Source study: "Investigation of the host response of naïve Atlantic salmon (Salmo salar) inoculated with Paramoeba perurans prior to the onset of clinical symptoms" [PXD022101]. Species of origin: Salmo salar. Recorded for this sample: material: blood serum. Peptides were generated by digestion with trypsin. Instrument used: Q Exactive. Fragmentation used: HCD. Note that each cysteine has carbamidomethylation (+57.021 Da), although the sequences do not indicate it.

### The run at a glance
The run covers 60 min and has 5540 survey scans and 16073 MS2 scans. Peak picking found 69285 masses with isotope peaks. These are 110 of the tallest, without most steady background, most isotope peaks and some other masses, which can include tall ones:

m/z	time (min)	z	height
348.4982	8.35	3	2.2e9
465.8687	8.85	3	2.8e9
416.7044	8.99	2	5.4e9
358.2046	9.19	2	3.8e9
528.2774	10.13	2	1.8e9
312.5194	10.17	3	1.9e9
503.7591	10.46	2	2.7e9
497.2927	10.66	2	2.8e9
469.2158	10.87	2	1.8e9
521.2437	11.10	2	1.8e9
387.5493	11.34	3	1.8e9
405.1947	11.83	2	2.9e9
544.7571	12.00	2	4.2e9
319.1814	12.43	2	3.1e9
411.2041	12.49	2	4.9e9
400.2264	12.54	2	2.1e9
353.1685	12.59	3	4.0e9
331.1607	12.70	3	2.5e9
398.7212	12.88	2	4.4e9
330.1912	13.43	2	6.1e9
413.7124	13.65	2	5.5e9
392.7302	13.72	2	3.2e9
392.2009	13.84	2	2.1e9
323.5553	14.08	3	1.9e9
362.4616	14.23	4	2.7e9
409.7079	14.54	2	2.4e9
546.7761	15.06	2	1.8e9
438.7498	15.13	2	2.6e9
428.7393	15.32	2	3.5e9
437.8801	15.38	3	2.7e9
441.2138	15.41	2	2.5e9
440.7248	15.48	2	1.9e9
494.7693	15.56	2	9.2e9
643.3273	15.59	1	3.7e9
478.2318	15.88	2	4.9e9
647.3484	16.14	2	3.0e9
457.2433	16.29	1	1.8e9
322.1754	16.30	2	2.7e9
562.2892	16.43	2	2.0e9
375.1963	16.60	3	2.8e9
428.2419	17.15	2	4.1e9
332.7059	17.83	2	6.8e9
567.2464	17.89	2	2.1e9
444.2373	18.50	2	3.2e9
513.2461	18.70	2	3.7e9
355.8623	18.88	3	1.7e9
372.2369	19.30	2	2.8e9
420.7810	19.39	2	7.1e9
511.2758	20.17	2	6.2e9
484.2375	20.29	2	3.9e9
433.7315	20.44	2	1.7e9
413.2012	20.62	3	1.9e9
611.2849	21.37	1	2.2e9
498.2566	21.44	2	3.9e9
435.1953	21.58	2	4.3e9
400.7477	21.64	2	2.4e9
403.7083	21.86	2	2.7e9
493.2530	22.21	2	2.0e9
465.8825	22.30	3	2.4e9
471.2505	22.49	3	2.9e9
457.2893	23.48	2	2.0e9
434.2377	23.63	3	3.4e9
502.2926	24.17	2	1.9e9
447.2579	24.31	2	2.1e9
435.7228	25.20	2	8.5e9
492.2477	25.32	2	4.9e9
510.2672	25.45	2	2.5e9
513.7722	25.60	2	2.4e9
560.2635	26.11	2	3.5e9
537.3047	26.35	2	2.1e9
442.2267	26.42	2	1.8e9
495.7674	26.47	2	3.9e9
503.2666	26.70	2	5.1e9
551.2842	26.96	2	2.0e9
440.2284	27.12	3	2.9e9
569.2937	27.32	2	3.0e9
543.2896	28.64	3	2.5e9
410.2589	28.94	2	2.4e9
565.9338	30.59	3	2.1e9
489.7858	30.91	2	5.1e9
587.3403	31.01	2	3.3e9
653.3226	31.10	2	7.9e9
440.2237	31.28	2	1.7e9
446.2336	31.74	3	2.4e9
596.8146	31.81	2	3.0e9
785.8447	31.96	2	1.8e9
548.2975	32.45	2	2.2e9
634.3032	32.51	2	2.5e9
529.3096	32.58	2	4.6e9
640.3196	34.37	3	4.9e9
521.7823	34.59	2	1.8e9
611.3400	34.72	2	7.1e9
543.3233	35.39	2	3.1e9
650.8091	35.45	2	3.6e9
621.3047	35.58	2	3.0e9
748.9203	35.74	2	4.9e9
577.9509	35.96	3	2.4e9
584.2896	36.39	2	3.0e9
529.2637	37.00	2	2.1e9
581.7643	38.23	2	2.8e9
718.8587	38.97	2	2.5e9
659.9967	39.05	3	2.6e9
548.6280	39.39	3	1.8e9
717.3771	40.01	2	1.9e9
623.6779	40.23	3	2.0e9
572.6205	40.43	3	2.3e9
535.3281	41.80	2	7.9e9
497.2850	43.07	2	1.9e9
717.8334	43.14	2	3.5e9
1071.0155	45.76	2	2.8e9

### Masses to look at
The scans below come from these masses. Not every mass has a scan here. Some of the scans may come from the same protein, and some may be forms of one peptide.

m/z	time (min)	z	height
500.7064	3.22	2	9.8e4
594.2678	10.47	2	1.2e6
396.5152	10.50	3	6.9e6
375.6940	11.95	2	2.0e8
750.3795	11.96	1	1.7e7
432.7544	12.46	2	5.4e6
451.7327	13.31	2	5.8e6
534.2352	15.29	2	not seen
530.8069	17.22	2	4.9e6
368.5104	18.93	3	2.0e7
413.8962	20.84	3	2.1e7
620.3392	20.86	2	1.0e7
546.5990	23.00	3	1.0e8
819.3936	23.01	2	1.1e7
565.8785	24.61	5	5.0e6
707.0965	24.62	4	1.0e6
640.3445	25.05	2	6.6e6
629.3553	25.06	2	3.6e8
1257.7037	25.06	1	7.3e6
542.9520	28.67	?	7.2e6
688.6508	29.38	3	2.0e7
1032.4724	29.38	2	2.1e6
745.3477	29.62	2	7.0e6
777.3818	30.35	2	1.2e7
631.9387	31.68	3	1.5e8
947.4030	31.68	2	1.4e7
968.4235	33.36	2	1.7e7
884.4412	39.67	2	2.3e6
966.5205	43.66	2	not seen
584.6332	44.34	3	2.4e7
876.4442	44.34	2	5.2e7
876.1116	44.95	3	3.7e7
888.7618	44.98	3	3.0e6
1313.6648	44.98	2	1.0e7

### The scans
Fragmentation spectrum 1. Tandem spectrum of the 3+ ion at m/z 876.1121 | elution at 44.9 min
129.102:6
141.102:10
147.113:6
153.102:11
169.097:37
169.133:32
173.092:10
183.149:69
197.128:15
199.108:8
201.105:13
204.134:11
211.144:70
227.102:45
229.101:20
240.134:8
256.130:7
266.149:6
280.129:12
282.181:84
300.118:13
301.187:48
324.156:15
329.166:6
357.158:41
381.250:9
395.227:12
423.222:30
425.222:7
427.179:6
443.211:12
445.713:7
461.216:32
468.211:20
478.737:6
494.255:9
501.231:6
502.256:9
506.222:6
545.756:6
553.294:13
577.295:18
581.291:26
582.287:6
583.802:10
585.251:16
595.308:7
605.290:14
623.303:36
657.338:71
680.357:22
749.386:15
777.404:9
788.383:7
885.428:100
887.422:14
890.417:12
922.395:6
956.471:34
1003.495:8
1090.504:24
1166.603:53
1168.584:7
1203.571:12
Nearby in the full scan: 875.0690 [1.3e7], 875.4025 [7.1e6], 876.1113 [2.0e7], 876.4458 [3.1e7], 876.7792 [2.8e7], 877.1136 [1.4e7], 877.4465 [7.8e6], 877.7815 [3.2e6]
Ranking:
  EAPEPVPDSPAIVSAPLAPMPVCPGK - 0.99
Identified fragments: 129.102 = y1-H2O; 147.113 = y1; 173.092 = a2; 204.134 = y2; 256.130 = internal SPA; 280.129 = b3-H2O; 282.181 = internal PAI; 300.118 = internal PDS; 301.187 = y3; 324.156 = internal PEP; 357.158 = internal PVC; 381.250 = internal PAIV; 423.222 = internal PEPV; 425.222 = internal PMPV; 427.179 = b4; 461.216 = y4; 468.211 = internal PDSPA; 478.737 = y9++; 506.222 = b5-H2O; 581.291 = internal PDSPAI; 583.802 = y11++; 585.251 = internal PMPVC; 595.308 = a6; 605.290 = b6-H2O; 623.303 = b6; 657.338 = y6; 788.383 = y7; 885.428 = y8; 956.471 = y9; 1090.504 = b11; 1166.603 = y11; 1203.571 = b12

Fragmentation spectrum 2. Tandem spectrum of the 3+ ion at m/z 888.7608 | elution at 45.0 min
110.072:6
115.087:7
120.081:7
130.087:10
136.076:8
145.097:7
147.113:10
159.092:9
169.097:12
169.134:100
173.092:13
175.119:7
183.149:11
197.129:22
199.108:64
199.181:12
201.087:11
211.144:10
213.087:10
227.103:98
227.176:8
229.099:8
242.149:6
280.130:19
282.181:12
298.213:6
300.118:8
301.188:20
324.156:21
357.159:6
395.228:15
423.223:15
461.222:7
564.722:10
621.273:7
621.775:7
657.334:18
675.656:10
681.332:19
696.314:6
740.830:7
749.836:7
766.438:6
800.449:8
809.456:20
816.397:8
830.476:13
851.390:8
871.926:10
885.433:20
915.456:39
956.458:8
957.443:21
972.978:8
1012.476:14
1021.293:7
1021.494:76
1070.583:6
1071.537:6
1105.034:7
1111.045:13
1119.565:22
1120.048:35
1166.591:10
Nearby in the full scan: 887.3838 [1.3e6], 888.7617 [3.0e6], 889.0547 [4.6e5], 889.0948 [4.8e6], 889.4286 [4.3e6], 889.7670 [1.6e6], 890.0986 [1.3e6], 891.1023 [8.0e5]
Ranking: none found

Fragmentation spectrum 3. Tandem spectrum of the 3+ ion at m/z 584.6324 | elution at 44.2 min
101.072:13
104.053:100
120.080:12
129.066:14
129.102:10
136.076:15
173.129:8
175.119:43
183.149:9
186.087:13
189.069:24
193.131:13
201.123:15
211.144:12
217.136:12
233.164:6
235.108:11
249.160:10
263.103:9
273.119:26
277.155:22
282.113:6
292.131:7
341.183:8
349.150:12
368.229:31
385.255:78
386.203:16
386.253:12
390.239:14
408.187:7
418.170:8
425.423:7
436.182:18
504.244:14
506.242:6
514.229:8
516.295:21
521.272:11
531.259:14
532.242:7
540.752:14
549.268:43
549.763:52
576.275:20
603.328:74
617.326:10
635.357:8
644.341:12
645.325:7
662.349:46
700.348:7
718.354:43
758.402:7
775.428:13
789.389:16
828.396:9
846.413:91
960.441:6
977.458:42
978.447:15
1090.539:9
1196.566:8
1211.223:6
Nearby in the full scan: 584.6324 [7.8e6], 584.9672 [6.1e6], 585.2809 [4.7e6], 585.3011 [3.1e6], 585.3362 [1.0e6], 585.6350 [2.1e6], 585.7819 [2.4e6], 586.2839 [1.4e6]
Ranking:
  ISGQYLIMGADSMPIR - 0.99
Identified fragments: 101.072 = Imm-Q; 104.053 = Imm-M; 129.066 = internal GA; 136.076 = Imm-Y; 173.129 = a2; 175.119 = y1; 183.149 = internal PI-CO; 186.087 = internal GQ; 189.069 = internal MG; 193.131 = y3++; 201.123 = b2; 211.144 = internal PI; 249.160 = internal YL-CO; 273.119 = internal SGQ; 277.155 = internal YL; 292.131 = internal QY; 349.150 = internal GQY; 368.229 = y3-NH3; 385.255 = y3; 386.203 = b4; 390.239 = internal YLI; 436.182 = internal SGQY; 516.295 = y4; 521.272 = a5; 531.259 = b5-H2O; 532.242 = b5-NH3; 549.268 = b5; 603.328 = y5; 644.341 = b6-H2O; 645.325 = b6-NH3; 662.349 = b6; 700.348 = y6-H2O; 718.354 = y6; 758.402 = b7-NH3; 775.428 = b7; 789.389 = y7; 828.396 = y8-H2O; 846.413 = y8; 977.458 = y9; 1090.539 = y10

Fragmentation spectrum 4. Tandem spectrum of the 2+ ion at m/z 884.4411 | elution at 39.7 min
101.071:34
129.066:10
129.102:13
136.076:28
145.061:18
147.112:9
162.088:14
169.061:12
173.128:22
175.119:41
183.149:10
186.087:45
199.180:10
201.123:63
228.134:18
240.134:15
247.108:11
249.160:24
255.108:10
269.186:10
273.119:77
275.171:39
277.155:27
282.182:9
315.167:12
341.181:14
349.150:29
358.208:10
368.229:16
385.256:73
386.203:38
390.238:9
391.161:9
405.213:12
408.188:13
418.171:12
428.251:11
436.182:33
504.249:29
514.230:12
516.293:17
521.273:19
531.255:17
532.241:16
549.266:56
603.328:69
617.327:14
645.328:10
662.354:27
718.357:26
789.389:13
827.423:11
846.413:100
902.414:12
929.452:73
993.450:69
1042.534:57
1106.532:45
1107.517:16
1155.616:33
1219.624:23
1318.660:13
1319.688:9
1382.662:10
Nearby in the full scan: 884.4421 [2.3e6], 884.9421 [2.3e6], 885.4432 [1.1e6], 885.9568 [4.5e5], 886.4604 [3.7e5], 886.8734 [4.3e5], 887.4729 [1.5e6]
Relative to scan 3, this peptide measures about 15.99 Da heavier. The peaks in common include that scan's b6, y1, y3, y4, y5, y6, y7 and y8. Shifted by that mass: that scan's y9 to 993.450, y10 to 1106.532.
Ranking:
  ISGQYLIM[Oxidation]GADSMPIR - 0.99
Identified fragments: 101.071 = Imm-Q; 129.066 = internal GA; 136.076 = Imm-Y; 145.061 = internal SG; 173.128 = a2; 175.119 = y1; 186.087 = internal GQ; 201.123 = b2; 240.134 = b3-H2O; 249.160 = internal YL-CO; 255.108 = internal SGQ-H2O; 273.119 = internal SGQ; 277.155 = internal YL; 349.150 = internal GQY; 358.208 = a4; 368.229 = y3-NH3; 385.256 = y3; 386.203 = b4; 390.238 = internal YLI; 405.213 = internal QYL; 436.182 = internal SGQY; 516.293 = y4; 521.273 = a5; 531.255 = b5-H2O; 532.241 = b5-NH3; 549.266 = b5; 603.328 = y5; 645.328 = b6-NH3; 662.354 = b6; 718.357 = y6; 789.389 = y7; 846.413 = y8; 929.452 = y9-CH4SO; 993.450 = y9; 1042.534 = y10-CH4SO; 1106.532 = y10; 1155.616 = y11-CH4SO; 1219.624 = y11

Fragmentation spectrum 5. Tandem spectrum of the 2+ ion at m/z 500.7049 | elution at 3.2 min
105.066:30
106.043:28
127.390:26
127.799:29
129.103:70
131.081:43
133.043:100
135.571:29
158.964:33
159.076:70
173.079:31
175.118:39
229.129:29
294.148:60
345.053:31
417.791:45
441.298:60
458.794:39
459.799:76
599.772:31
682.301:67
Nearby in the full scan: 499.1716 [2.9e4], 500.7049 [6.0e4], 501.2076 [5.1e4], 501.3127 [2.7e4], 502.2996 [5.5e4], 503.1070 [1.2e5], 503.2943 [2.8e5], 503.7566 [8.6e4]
Ranking:
  ASCSSVDM[Oxidation]K - 0.90
Identified fragments: 129.103 = y1-H2O; 131.081 = a2; 133.043 = Imm-C(cam); 159.076 = b2; 294.148 = y2; 682.301 = y6

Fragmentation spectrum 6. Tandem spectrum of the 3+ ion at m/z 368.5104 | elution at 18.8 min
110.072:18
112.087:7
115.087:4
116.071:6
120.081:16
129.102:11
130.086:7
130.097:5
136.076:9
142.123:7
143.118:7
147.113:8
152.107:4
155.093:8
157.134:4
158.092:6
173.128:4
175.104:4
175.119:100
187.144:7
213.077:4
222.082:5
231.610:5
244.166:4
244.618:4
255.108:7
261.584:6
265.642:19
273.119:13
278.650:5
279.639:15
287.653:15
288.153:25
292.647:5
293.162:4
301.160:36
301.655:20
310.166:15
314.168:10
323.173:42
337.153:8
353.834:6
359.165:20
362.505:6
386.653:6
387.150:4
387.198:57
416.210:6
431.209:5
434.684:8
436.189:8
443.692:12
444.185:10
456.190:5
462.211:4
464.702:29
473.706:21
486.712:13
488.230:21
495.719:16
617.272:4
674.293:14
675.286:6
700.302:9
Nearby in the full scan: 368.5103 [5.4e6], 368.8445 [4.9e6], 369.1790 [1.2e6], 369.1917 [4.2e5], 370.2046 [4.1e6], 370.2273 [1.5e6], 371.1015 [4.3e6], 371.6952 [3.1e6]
Ranking: unknown

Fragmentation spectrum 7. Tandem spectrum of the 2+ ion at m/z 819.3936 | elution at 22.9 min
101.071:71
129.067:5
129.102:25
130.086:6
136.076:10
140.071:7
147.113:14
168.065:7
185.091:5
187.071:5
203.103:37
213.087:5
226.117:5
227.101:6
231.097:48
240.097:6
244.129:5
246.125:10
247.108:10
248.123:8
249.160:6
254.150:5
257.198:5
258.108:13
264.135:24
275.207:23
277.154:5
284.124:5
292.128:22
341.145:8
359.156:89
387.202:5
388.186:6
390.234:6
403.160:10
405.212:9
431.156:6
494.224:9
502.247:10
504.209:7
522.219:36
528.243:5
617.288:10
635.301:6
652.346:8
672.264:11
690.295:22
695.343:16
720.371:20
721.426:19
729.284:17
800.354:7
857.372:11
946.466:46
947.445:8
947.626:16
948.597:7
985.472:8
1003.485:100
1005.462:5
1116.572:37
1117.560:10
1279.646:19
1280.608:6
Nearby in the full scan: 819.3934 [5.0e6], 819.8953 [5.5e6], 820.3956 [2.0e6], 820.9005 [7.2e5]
Ranking:
  TEQYLGPEGCLDKK - 0.99
Identified fragments: 101.071 = Imm-Q; 129.102 = y1-H2O; 130.086 = y1-NH3; 136.076 = Imm-Y; 147.113 = y1; 187.071 = internal EG; 203.103 = a2; 213.087 = b2-H2O; 227.101 = internal PE; 231.097 = b2; 240.097 = internal EQ-H2O; 244.129 = internal DK; 249.160 = internal YL-CO; 257.198 = y2-H2O; 258.108 = internal EQ; 264.135 = internal QY-CO; 275.207 = y2; 277.154 = internal YL; 284.124 = internal GPE; 292.128 = internal QY; 341.145 = b3-H2O; 359.156 = b3; 390.234 = y3; 405.212 = internal QYL; 494.224 = a4; 502.247 = y9++; 504.209 = b4-H2O; 522.219 = b4; 617.288 = b5-H2O; 635.301 = b5; 672.264 = internal PEGCLD; 695.343 = y12-H2O++; 720.371 = y6; 946.466 = y8; 985.472 = y9-H2O; 1003.485 = y9; 1116.572 = y10

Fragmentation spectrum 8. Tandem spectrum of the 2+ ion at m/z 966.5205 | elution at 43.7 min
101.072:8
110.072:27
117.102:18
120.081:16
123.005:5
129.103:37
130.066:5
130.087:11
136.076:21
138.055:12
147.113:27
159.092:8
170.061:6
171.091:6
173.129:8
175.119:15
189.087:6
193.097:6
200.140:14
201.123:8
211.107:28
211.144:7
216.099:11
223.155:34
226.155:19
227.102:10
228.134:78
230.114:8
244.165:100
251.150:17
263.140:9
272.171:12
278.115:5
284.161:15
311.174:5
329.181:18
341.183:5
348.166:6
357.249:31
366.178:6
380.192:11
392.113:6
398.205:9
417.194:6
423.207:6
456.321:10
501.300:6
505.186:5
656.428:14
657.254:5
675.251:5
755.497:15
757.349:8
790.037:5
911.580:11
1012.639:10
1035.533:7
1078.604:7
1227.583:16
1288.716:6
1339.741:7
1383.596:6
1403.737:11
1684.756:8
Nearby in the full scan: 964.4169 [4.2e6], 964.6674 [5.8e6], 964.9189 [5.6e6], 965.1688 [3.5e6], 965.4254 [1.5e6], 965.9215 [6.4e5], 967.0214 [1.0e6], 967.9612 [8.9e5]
Ranking:
  VQTSIDEM[Oxidation]TGVVSIVLPK - 0.99
Identified fragments: 101.072 = Imm-Q; 129.103 = y1-H2O; 130.087 = y1-NH3; 147.113 = y1; 173.129 = internal SI-CO; 189.087 = internal TS; 200.140 = a2; 201.123 = internal SI; 211.107 = b2-NH3; 211.144 = internal LP; 226.155 = y2-H2O; 228.134 = b2; 230.114 = internal QT; 244.165 = y2; 311.174 = b3-H2O; 329.181 = b3; 357.249 = y3; 392.113 = internal DEM[Oxidation]; 398.205 = b4-H2O; 417.194 = internal TSID; 456.321 = y4; 656.428 = y6; 755.497 = y7; 1012.639 = y10; 1288.716 = y12; 1339.741 = y13-CH4SO; 1403.737 = y13

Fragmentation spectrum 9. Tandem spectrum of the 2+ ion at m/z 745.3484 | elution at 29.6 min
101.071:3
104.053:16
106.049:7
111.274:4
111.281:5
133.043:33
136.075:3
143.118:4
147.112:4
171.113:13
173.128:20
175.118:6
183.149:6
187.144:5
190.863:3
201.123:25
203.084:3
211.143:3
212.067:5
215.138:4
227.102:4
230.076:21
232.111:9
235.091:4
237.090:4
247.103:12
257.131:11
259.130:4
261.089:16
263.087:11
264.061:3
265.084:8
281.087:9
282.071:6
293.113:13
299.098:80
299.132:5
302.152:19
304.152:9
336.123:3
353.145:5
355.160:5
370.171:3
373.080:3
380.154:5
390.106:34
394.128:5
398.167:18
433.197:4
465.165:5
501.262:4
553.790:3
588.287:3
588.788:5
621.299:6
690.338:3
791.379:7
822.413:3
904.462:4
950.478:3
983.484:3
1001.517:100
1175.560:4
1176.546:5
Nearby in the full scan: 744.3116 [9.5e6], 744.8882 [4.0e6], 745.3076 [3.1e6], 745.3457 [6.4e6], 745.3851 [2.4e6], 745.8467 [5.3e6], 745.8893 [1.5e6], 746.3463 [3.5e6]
Ranking:
  DNCVPLTNAMAQR - 0.99
Identified fragments: 101.071 = Imm-Q; 104.053 = Imm-M; 133.043 = Imm-C(cam); 175.118 = y1; 212.067 = b2-H2O; 230.076 = b2; 373.080 = b3-NH3; 390.106 = b3; 501.262 = y9++; 690.338 = y6; 791.379 = y7; 904.462 = y8; 1001.517 = y9

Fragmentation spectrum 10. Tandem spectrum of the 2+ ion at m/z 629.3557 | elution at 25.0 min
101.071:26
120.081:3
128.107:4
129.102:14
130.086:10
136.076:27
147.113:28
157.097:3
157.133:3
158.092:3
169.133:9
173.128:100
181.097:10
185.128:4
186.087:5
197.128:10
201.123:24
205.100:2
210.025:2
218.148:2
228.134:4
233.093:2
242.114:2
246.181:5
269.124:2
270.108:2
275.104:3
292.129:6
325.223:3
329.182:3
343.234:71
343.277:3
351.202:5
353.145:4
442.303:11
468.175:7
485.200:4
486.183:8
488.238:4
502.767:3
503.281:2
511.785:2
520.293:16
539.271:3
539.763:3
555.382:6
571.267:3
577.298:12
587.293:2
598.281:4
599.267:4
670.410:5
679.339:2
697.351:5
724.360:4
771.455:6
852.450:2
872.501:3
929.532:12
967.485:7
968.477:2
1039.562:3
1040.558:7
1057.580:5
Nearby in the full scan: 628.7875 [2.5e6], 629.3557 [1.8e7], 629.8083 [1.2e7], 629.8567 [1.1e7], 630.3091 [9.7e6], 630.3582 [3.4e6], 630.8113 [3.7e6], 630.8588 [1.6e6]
Ranking:
  TVQGTTDIVPVK - 0.99
Identified fragments: 101.071 = Imm-Q; 129.102 = y1-H2O; 130.086 = y1-NH3; 147.113 = y1; 158.092 = internal QG-CO; 169.133 = internal VP-CO; 173.128 = a2; 186.087 = internal QG; 197.128 = internal VP; 201.123 = b2; 228.134 = internal VQ; 246.181 = y2; 325.223 = y3-H2O; 329.182 = b3; 343.234 = y3; 442.303 = y4; 520.293 = y10-H2O++; 555.382 = y5; 571.267 = b6-NH3; 670.410 = y6; 771.455 = y7; 872.501 = y8; 929.532 = y9; 1039.562 = y10-H2O; 1040.558 = y10-NH3; 1057.580 = y10

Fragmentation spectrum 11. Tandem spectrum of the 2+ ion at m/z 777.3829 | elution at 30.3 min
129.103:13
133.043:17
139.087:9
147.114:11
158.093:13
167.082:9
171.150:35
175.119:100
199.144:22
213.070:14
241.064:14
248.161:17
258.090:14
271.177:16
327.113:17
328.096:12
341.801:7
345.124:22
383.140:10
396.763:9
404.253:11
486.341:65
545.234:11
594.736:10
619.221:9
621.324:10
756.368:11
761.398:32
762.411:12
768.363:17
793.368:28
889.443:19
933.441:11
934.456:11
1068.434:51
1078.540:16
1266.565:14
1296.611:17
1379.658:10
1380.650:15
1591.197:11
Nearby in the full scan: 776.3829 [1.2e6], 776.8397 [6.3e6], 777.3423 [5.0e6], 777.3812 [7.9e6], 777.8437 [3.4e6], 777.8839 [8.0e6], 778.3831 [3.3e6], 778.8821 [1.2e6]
Ranking:
  VVTAVEGDCDVVLR + a sodium ion in place of a proton (+21.982 Da) (site open) - 0.30
  anything else - 0.70
Identified fragments: 133.043 = Imm-C(cam); 158.093 = y1-NH3; 171.150 = a2; 175.119 = y1; 199.144 = b2; 271.177 = y2-NH3; 486.341 = y4; 621.324 = b6; 761.398 = y6; 793.368 = b8; 933.441 = y8; 1068.434 = b10; 1266.565 = b12; 1379.658 = b13; 1380.650 = b13 M+1

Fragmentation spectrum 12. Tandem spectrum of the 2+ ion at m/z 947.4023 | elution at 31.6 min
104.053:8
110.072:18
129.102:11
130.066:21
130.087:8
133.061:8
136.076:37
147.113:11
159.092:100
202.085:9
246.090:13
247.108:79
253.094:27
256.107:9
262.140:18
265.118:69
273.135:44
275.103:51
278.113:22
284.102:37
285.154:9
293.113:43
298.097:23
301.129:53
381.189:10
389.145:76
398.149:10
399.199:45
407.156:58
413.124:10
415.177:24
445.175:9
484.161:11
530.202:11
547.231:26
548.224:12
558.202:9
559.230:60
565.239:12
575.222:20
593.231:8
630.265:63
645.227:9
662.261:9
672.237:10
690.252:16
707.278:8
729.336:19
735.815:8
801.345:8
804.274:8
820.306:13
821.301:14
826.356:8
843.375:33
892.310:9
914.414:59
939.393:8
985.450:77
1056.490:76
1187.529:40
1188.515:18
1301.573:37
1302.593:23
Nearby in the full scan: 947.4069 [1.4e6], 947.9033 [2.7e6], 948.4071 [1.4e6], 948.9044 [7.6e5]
Ranking:
  EYNWNMAAANVACHDK - 0.99
Identified fragments: 104.053 = Imm-M; 110.072 = Imm-H; 129.102 = y1-H2O; 130.087 = y1-NH3; 136.076 = Imm-Y; 147.113 = y1; 159.092 = Imm-W; 246.090 = internal NM; 253.094 = internal HD; 262.140 = y2; 265.118 = a2; 273.135 = internal NW-CO; 275.103 = b2-H2O; 278.113 = internal YN; 285.154 = internal ANV; 293.113 = b2; 298.097 = internal CH; 301.129 = internal NW; 381.189 = y3-H2O; 389.145 = b3-H2O; 399.199 = y3; 407.156 = b3; 413.124 = internal CHD; 484.161 = internal ACHD; 559.230 = y4; 565.239 = a4; 575.222 = b4-H2O; 593.231 = b4; 630.265 = y5; 690.252 = b5-NH3; 707.278 = b5; 729.336 = y6; 735.815 = y13-NH3++; 801.345 = y14++; 820.306 = b6-H2O; 826.356 = y7-NH3; 843.375 = y7; 914.414 = y8; 985.450 = y9; 1056.490 = y10; 1187.529 = y11; 1301.573 = y12

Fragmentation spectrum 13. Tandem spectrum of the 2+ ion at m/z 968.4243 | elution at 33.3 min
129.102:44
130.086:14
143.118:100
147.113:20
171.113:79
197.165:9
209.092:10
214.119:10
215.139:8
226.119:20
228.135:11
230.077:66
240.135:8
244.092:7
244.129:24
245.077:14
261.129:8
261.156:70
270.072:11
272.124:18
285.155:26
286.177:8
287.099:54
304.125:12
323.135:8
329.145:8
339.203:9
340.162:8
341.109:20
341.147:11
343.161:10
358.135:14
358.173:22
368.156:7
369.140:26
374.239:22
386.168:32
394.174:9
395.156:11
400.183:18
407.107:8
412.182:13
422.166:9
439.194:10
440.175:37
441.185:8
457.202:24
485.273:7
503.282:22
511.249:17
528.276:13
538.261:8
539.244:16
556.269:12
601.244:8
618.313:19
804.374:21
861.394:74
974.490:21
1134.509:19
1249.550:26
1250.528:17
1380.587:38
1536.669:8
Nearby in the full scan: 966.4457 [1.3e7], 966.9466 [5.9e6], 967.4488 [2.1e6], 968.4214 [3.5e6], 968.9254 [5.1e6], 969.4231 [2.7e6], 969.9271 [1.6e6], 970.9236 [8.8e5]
Ranking:
  AVNDGVMDCLGGEDEINK - 0.99
Identified fragments: 129.102 = y1-H2O; 130.086 = y1-NH3; 143.118 = a2; 147.113 = y1; 171.113 = b2; 214.119 = internal VN; 228.135 = internal IN; 230.077 = internal ND; 244.092 = internal GGE; 244.129 = y2-NH3; 245.077 = internal ED; 261.156 = y2; 272.124 = internal DGV; 285.155 = b3; 287.099 = internal NDG; 329.145 = internal VND; 374.239 = y3; 386.168 = internal VNDG; 400.183 = b4; 407.107 = internal MDC; 439.194 = b5-H2O; 440.175 = b5-NH3; 457.202 = b5; 485.273 = y4-H2O; 503.282 = y4; 528.276 = a6; 538.261 = b6-H2O; 539.244 = b6-NH3; 556.269 = b6; 618.313 = y5; 804.374 = y7; 861.394 = y8; 1134.509 = y10; 1380.587 = y12; 1536.669 = y14

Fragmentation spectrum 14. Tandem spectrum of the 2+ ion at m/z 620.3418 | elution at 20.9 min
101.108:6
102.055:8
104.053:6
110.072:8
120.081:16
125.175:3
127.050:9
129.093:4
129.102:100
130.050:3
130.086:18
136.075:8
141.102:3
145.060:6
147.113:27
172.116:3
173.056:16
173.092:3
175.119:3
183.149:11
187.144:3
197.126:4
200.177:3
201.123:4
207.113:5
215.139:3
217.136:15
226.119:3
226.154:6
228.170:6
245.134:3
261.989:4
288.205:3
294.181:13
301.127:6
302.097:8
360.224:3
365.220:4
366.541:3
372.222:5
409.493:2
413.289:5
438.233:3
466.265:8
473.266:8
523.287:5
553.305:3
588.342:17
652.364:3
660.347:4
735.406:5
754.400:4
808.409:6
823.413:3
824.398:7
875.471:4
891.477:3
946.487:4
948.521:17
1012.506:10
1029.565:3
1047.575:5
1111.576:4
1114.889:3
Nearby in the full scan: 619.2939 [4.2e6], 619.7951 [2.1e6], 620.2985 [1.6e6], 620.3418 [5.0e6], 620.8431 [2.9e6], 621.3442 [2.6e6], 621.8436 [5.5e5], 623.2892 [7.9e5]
Ranking:
  KVGGVM[Oxidation]SVTAFK - 0.99
Identified fragments: 101.108 = a1; 104.053 = Imm-M; 120.081 = Imm-F; 129.102 = y1-H2O; 130.086 = y1-NH3; 147.113 = y1; 200.177 = a2; 228.170 = b2; 294.181 = y2; 365.220 = y3; 438.233 = b9++; 466.265 = y4; 588.342 = precursor-CH4SO++; 652.364 = y6; 735.406 = y7-CH4SO; 875.471 = b9; 946.487 = b10; 1012.506 = y10; 1029.565 = b11-CH4SO; 1047.575 = y11-CH4SO; 1111.576 = y11
Probable co-eluting peptide: GDEIYHYNVK (2+), giving 173.056 = b2; 302.097 = b3; 360.224 = y3; 523.287 = y4; 660.347 = y5

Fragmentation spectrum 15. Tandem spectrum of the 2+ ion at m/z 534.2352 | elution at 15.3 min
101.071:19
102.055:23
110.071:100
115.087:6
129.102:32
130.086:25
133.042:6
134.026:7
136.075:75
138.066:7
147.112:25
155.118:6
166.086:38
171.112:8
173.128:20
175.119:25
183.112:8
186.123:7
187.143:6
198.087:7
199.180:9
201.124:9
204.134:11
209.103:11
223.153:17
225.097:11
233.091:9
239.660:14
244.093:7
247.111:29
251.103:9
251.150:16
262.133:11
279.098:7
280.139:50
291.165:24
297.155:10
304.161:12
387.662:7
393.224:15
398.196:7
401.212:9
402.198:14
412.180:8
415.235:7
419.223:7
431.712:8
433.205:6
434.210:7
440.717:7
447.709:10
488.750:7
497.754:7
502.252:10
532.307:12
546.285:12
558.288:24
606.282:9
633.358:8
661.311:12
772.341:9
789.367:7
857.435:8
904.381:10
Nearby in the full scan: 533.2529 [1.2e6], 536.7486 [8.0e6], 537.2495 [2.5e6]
Ranking:
  YDQDLEER - 0.99
Identified fragments: 101.071 = Imm-Q; 102.055 = Imm-E; 136.075 = Imm-Y; 175.119 = y1; 251.103 = a2; 279.098 = b2; 304.161 = y2; 433.205 = y3; 546.285 = y4; 661.311 = y5; 772.341 = y6-NH3; 789.367 = y6

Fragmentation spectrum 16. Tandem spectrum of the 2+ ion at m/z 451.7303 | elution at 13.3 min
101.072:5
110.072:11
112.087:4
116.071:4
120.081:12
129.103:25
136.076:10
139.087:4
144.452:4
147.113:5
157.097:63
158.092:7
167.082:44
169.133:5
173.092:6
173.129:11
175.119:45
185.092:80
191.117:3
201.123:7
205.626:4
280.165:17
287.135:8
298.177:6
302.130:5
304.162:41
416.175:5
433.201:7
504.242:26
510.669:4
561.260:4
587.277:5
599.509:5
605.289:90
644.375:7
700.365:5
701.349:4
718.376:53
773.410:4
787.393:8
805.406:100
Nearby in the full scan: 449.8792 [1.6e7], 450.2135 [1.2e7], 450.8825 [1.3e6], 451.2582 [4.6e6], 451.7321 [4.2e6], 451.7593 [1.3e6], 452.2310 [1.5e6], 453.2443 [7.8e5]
Ranking:
  PSITAEER - 0.99
Identified fragments: 112.087 = Imm-R-NH3; 157.097 = a2; 158.092 = y1-NH3; 167.082 = b2-H2O; 173.092 = internal TA; 173.129 = internal SI-CO; 175.119 = y1; 185.092 = b2; 201.123 = internal SI; 280.165 = b3-H2O; 287.135 = y2-NH3; 298.177 = b3; 304.162 = y2; 416.175 = y3-NH3; 433.201 = y3; 504.242 = y4; 587.277 = y5-H2O; 605.289 = y5; 700.365 = y6-H2O; 701.349 = y6-NH3; 718.376 = y6; 787.393 = y7-H2O; 805.406 = y7

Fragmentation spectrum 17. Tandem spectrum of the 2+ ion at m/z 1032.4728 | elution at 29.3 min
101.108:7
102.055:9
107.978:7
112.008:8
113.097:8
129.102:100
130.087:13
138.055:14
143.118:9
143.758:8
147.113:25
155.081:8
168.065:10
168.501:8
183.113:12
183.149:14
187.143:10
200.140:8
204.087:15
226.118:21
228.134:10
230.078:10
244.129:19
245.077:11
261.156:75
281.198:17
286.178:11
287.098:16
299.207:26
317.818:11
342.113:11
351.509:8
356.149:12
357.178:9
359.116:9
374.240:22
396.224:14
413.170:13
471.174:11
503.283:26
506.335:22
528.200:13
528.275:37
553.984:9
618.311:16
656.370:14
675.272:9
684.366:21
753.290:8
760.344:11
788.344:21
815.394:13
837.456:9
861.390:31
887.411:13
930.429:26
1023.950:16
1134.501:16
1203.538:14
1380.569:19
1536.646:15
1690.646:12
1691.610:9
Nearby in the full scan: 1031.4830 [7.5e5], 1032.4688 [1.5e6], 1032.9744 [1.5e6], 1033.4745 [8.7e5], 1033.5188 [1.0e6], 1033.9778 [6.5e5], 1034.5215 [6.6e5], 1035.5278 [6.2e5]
Compared with scan 13, this peptide measures about 128.10 Da heavier. Recurring here: that scan's y2, y3, y4, y5, y8, y10, y12 and y14. Shifted by that mass: that scan's b2 to 299.207 (b3 here), b4 to 528.275 (b5 here), b6 to 684.366 (b7 here).
Ranking:
  KAVNDGVMDCLGGEDEINK - 0.99
Identified fragments: 101.108 = a1; 102.055 = Imm-E; 129.102 = y1-H2O; 130.087 = y1-NH3; 147.113 = y1; 183.113 = b2-NH3; 200.140 = b2; 228.134 = internal IN; 230.078 = internal ND; 244.129 = y2-NH3; 245.077 = internal ED; 261.156 = y2; 281.198 = b3-H2O; 287.098 = internal NDG; 299.207 = b3; 357.178 = internal EIN; 359.116 = internal GGED; 374.240 = y3; 396.224 = b4-NH3; 503.283 = y4; 528.275 = b5; 618.311 = y5; 656.370 = a7; 684.366 = b7; 815.394 = b8; 861.390 = y8; 930.429 = b9; 1023.950 = precursor-NH3++; 1134.501 = y10; 1203.538 = b11; 1380.569 = y12; 1536.646 = y14

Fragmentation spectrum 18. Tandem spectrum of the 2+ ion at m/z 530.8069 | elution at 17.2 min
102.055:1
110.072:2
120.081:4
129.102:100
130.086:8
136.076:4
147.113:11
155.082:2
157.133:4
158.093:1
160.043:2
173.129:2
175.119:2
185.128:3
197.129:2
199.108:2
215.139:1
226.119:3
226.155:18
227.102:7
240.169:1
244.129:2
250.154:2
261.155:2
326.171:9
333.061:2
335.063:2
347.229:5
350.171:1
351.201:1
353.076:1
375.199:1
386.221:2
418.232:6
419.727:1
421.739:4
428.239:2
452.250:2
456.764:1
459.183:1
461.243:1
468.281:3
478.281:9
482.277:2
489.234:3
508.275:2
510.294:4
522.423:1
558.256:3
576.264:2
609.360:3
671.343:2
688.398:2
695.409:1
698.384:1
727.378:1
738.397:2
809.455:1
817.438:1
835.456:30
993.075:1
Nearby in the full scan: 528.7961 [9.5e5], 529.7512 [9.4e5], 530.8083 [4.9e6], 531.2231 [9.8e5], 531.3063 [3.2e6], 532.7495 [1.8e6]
Ranking:
  PKPEVYSIK - 0.99
Identified fragments: 102.055 = Imm-E; 129.102 = y1-H2O; 130.086 = y1-NH3; 136.076 = Imm-Y; 147.113 = y1; 226.155 = b2; 326.171 = internal PEV; 347.229 = y3; 350.171 = internal VYS; 418.232 = y7++; 452.250 = b4; 482.277 = y8++; 489.234 = internal PEVY; 510.294 = y4; 576.264 = internal PEVYS; 609.360 = y5; 738.397 = y6; 817.438 = y7-H2O; 835.456 = y7

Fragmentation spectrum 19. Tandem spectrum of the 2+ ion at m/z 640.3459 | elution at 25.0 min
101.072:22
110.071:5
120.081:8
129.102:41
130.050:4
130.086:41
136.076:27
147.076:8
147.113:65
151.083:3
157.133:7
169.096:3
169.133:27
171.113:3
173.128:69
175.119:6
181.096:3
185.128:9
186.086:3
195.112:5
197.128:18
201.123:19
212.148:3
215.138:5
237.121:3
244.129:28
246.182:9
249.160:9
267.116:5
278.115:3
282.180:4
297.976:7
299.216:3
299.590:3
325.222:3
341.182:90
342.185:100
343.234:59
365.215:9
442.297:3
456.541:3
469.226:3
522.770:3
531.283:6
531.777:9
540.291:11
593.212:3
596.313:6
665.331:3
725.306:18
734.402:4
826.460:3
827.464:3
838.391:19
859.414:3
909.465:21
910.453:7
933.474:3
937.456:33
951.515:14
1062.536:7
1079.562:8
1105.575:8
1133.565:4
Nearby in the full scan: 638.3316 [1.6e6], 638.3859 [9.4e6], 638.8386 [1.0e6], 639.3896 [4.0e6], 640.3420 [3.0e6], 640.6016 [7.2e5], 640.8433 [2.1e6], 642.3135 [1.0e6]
Relative to scan 10, the neutral mass is about 21.98 Da heavier. The peaks in common include scan 10's b2, y1, y2, y3 and y4. Moved by the same mass: scan 10's y9 to 951.515, y10 to 1079.562.
Ranking:
  TVQGTTDIVPVK, carrying a sodium ion in place of a proton (+21.982 Da) at an undetermined site - 0.90
Identified fragments: 101.072 = Imm-Q; 129.102 = y1-H2O; 130.086 = y1-NH3; 147.113 = y1; 169.133 = internal VP-CO; 173.128 = a2; 186.086 = internal QG; 197.128 = internal VP; 201.123 = b2; 246.182 = y2; 325.222 = y3-H2O; 343.234 = y3; 442.297 = y4; 531.283 = y10-H2O++; 531.777 = y10-NH3++; 540.291 = y10++; 725.306 = b7; 838.391 = b8; 909.465 = a9; 937.456 = b9; 951.515 = y9; 1062.536 = y10-NH3; 1079.562 = y10; 1133.565 = b11

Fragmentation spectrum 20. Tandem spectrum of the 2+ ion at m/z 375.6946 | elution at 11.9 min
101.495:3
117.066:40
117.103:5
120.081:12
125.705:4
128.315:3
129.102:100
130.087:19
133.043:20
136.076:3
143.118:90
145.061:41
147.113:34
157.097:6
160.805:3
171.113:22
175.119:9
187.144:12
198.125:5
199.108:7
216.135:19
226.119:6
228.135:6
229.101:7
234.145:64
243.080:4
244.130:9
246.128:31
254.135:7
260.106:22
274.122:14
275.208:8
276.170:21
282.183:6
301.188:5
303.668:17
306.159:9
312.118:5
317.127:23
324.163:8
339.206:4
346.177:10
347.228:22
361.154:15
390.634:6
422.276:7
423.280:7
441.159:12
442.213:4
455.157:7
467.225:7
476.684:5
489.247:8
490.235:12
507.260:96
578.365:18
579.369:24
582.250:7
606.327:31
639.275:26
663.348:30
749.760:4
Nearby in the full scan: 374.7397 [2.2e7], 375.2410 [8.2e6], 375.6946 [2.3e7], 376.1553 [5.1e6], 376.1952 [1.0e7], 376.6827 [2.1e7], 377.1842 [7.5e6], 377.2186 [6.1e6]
Ranking:
  SGVCLSK - 0.99
Identified fragments: 117.066 = a2; 129.102 = y1-H2O; 130.087 = y1-NH3; 133.043 = Imm-C(cam); 145.061 = b2; 147.113 = y1; 157.097 = internal GV; 216.135 = a3; 226.119 = b3-H2O; 234.145 = y2; 244.130 = b3; 246.128 = internal CL-CO; 254.135 = y4++; 260.106 = internal VC; 274.122 = internal CL; 303.668 = y5++; 317.127 = internal GVC; 347.228 = y3; 361.154 = internal CLS; 489.247 = y4-H2O; 490.235 = y4-NH3; 507.260 = y4; 606.327 = y5; 663.348 = y6

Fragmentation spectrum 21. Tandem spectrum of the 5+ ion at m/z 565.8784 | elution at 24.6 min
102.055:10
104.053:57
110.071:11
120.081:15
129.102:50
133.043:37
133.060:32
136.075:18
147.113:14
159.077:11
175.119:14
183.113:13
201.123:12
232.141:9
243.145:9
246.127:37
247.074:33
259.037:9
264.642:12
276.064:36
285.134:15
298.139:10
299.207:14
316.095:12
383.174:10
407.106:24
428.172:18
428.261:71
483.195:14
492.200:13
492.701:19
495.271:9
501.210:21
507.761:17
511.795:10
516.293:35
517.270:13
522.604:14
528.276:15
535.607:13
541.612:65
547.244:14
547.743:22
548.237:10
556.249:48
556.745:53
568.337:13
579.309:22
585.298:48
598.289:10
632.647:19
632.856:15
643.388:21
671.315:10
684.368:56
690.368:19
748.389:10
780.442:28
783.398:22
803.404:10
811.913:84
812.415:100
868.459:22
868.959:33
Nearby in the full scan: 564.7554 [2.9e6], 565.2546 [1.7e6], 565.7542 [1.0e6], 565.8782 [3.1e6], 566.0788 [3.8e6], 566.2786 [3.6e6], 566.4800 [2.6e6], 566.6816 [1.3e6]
Against scan 17, this peptide measures about 761.42 Da heavier. Recurring here: scan 17's b3, b5 and b7.
Ranking:
  KAVNDGVMDCLGGEDEINKHSKPVGR - 0.99
Identified fragments: 102.055 = Imm-E; 104.053 = Imm-M; 110.071 = Imm-H; 133.043 = Imm-C(cam); 175.119 = y1; 183.113 = b2-NH3; 232.141 = y2; 243.145 = internal NK; 247.074 = internal MD; 264.642 = b5++; 276.064 = internal DC; 299.207 = b3; 407.106 = internal MDC; 428.261 = y4; 511.795 = y9++; 522.604 = y14+++; 528.276 = b5; 541.612 = y15+++; 568.337 = y10++; 579.309 = y16+++; 585.298 = b6; 632.647 = y17+++; 632.856 = y11++; 643.388 = y6; 684.368 = b7; 690.368 = y12++; 780.442 = y7; 783.398 = y14++; 803.404 = y15-NH3++; 811.913 = y15++; 812.415 = y15++ M+1; 868.459 = y16++; 868.959 = y16++ M+1

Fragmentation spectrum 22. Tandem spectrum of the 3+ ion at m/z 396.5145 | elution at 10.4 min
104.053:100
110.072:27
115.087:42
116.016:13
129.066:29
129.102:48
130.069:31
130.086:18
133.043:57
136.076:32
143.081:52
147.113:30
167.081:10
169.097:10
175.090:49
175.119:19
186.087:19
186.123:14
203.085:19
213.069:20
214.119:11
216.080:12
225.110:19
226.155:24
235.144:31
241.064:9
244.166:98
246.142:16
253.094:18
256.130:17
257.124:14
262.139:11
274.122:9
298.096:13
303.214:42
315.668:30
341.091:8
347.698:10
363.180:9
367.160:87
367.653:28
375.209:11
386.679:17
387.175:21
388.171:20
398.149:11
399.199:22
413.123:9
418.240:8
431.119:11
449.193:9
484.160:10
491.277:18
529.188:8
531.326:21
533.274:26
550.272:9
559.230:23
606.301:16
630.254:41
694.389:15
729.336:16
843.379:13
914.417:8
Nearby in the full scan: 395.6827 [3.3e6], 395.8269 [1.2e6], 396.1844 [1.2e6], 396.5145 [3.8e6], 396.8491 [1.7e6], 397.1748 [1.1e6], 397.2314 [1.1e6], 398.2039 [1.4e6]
Against scan 12, the neutral mass is about 706.27 Da lighter. The peaks in common include scan 12's y1, y2, y3, y4, y6, y7 and y8.
Ranking:
  MAAANVACHDK - 0.99
Identified fragments: 104.053 = Imm-M; 110.072 = Imm-H; 129.102 = y1-H2O; 130.086 = y1-NH3; 133.043 = Imm-C(cam); 147.113 = y1; 175.090 = a2; 203.085 = b2; 214.119 = internal AAA; 257.124 = internal AAN; 262.139 = y2; 274.122 = b3; 399.199 = y3; 413.123 = internal CHD; 484.160 = internal ACHD; 559.230 = y4; 729.336 = y6; 843.379 = y7; 914.417 = y8

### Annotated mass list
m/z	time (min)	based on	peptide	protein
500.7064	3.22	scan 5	ASCSSVDM[Oxidation]K	Complement C5 isoform X1 (A0A1S3PRG9)
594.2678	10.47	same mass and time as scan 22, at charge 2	MAAANVACHDK	cfi
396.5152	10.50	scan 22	MAAANVACHDK	cfi
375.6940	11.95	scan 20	SGVCLSK	cfi
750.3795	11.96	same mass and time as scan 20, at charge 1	SGVCLSK	cfi
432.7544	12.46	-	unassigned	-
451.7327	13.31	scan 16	PSITAEER	Complement C5 isoform X1 (A0A1S3PRG9)
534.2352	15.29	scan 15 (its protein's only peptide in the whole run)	YDQDLEER	TAGL (rests on one peptide)
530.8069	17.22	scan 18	PKPEVYSIK	cfi
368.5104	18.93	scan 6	unassigned	-
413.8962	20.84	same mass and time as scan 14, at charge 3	KVGGVM[Oxidation]SVTAFK	ahsg2
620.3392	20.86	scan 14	KVGGVM[Oxidation]SVTAFK	ahsg2
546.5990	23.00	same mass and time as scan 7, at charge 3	TEQYLGPEGCLDKK	cfi
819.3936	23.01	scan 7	TEQYLGPEGCLDKK	cfi
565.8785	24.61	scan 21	KAVNDGVMDCLGGEDEINKHSKPVGR	cfi
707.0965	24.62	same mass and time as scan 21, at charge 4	KAVNDGVMDCLGGEDEINKHSKPVGR	cfi
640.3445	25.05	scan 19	TVQGTTDIVPVK plus a sodium ion in place of a proton (+21.982 Da), site not determined	cfi
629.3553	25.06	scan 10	TVQGTTDIVPVK	cfi
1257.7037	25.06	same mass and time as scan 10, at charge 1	TVQGTTDIVPVK	cfi
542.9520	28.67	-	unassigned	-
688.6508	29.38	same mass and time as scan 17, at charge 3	KAVNDGVMDCLGGEDEINK	cfi
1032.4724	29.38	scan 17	KAVNDGVMDCLGGEDEINK	cfi
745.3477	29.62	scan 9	DNCVPLTNAMAQR	ahsg2
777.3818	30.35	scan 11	VVTAVEGDCDVVLR, carrying a sodium ion in place of a proton (+21.982 Da) at an undetermined site (only a guess)	ahsg2, if the peptide is right
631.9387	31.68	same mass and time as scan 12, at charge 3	EYNWNMAAANVACHDK	cfi
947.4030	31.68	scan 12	EYNWNMAAANVACHDK	cfi
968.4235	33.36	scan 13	AVNDGVMDCLGGEDEINK	cfi
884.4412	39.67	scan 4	ISGQYLIM[Oxidation]GADSMPIR	Complement C5 isoform X1 (A0A1S3PRG9)
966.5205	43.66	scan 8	VQTSIDEM[Oxidation]TGVVSIVLPK	cfi
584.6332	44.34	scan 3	ISGQYLIMGADSMPIR	Complement C5 isoform X1 (A0A1S3PRG9)
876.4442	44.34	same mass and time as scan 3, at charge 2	ISGQYLIMGADSMPIR	Complement C5 isoform X1 (A0A1S3PRG9)
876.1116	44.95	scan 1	EAPEPVPDSPAIVSAPLAPMPVCPGK	ahsg2
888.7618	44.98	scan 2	unassigned	-
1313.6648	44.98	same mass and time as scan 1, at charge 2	EAPEPVPDSPAIVSAPLAPMPVCPGK	ahsg2

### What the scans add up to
- Scans 1, 9 and 14: 3 peptides of Alpha-2-HS-glycoprotein 2 (ahsg2, A0A1S3R078). These scans cover residues 119-130, 213-225 and 349-374 of its 378 residues. Scan 11 may belong here too.
- Scans 3, 4, 5 and 16: 3 peptides of Complement C5 isoform X1 (c5, A0A1S3PRG9). These scans cover residues 1556-1563 and 1619-1643 of its 1692 residues.
- Scans 7, 8, 10, 12, 13, 17, 18, 19, 20, 21 and 22: 10 peptides of LOW QUALITY PROTEIN: complement factor I (cfi, A0ABM3EF61). These scans cover residues 101-114, 193-210, 231-246, 358-390, 489-497 and 505-516 of its 687 residues.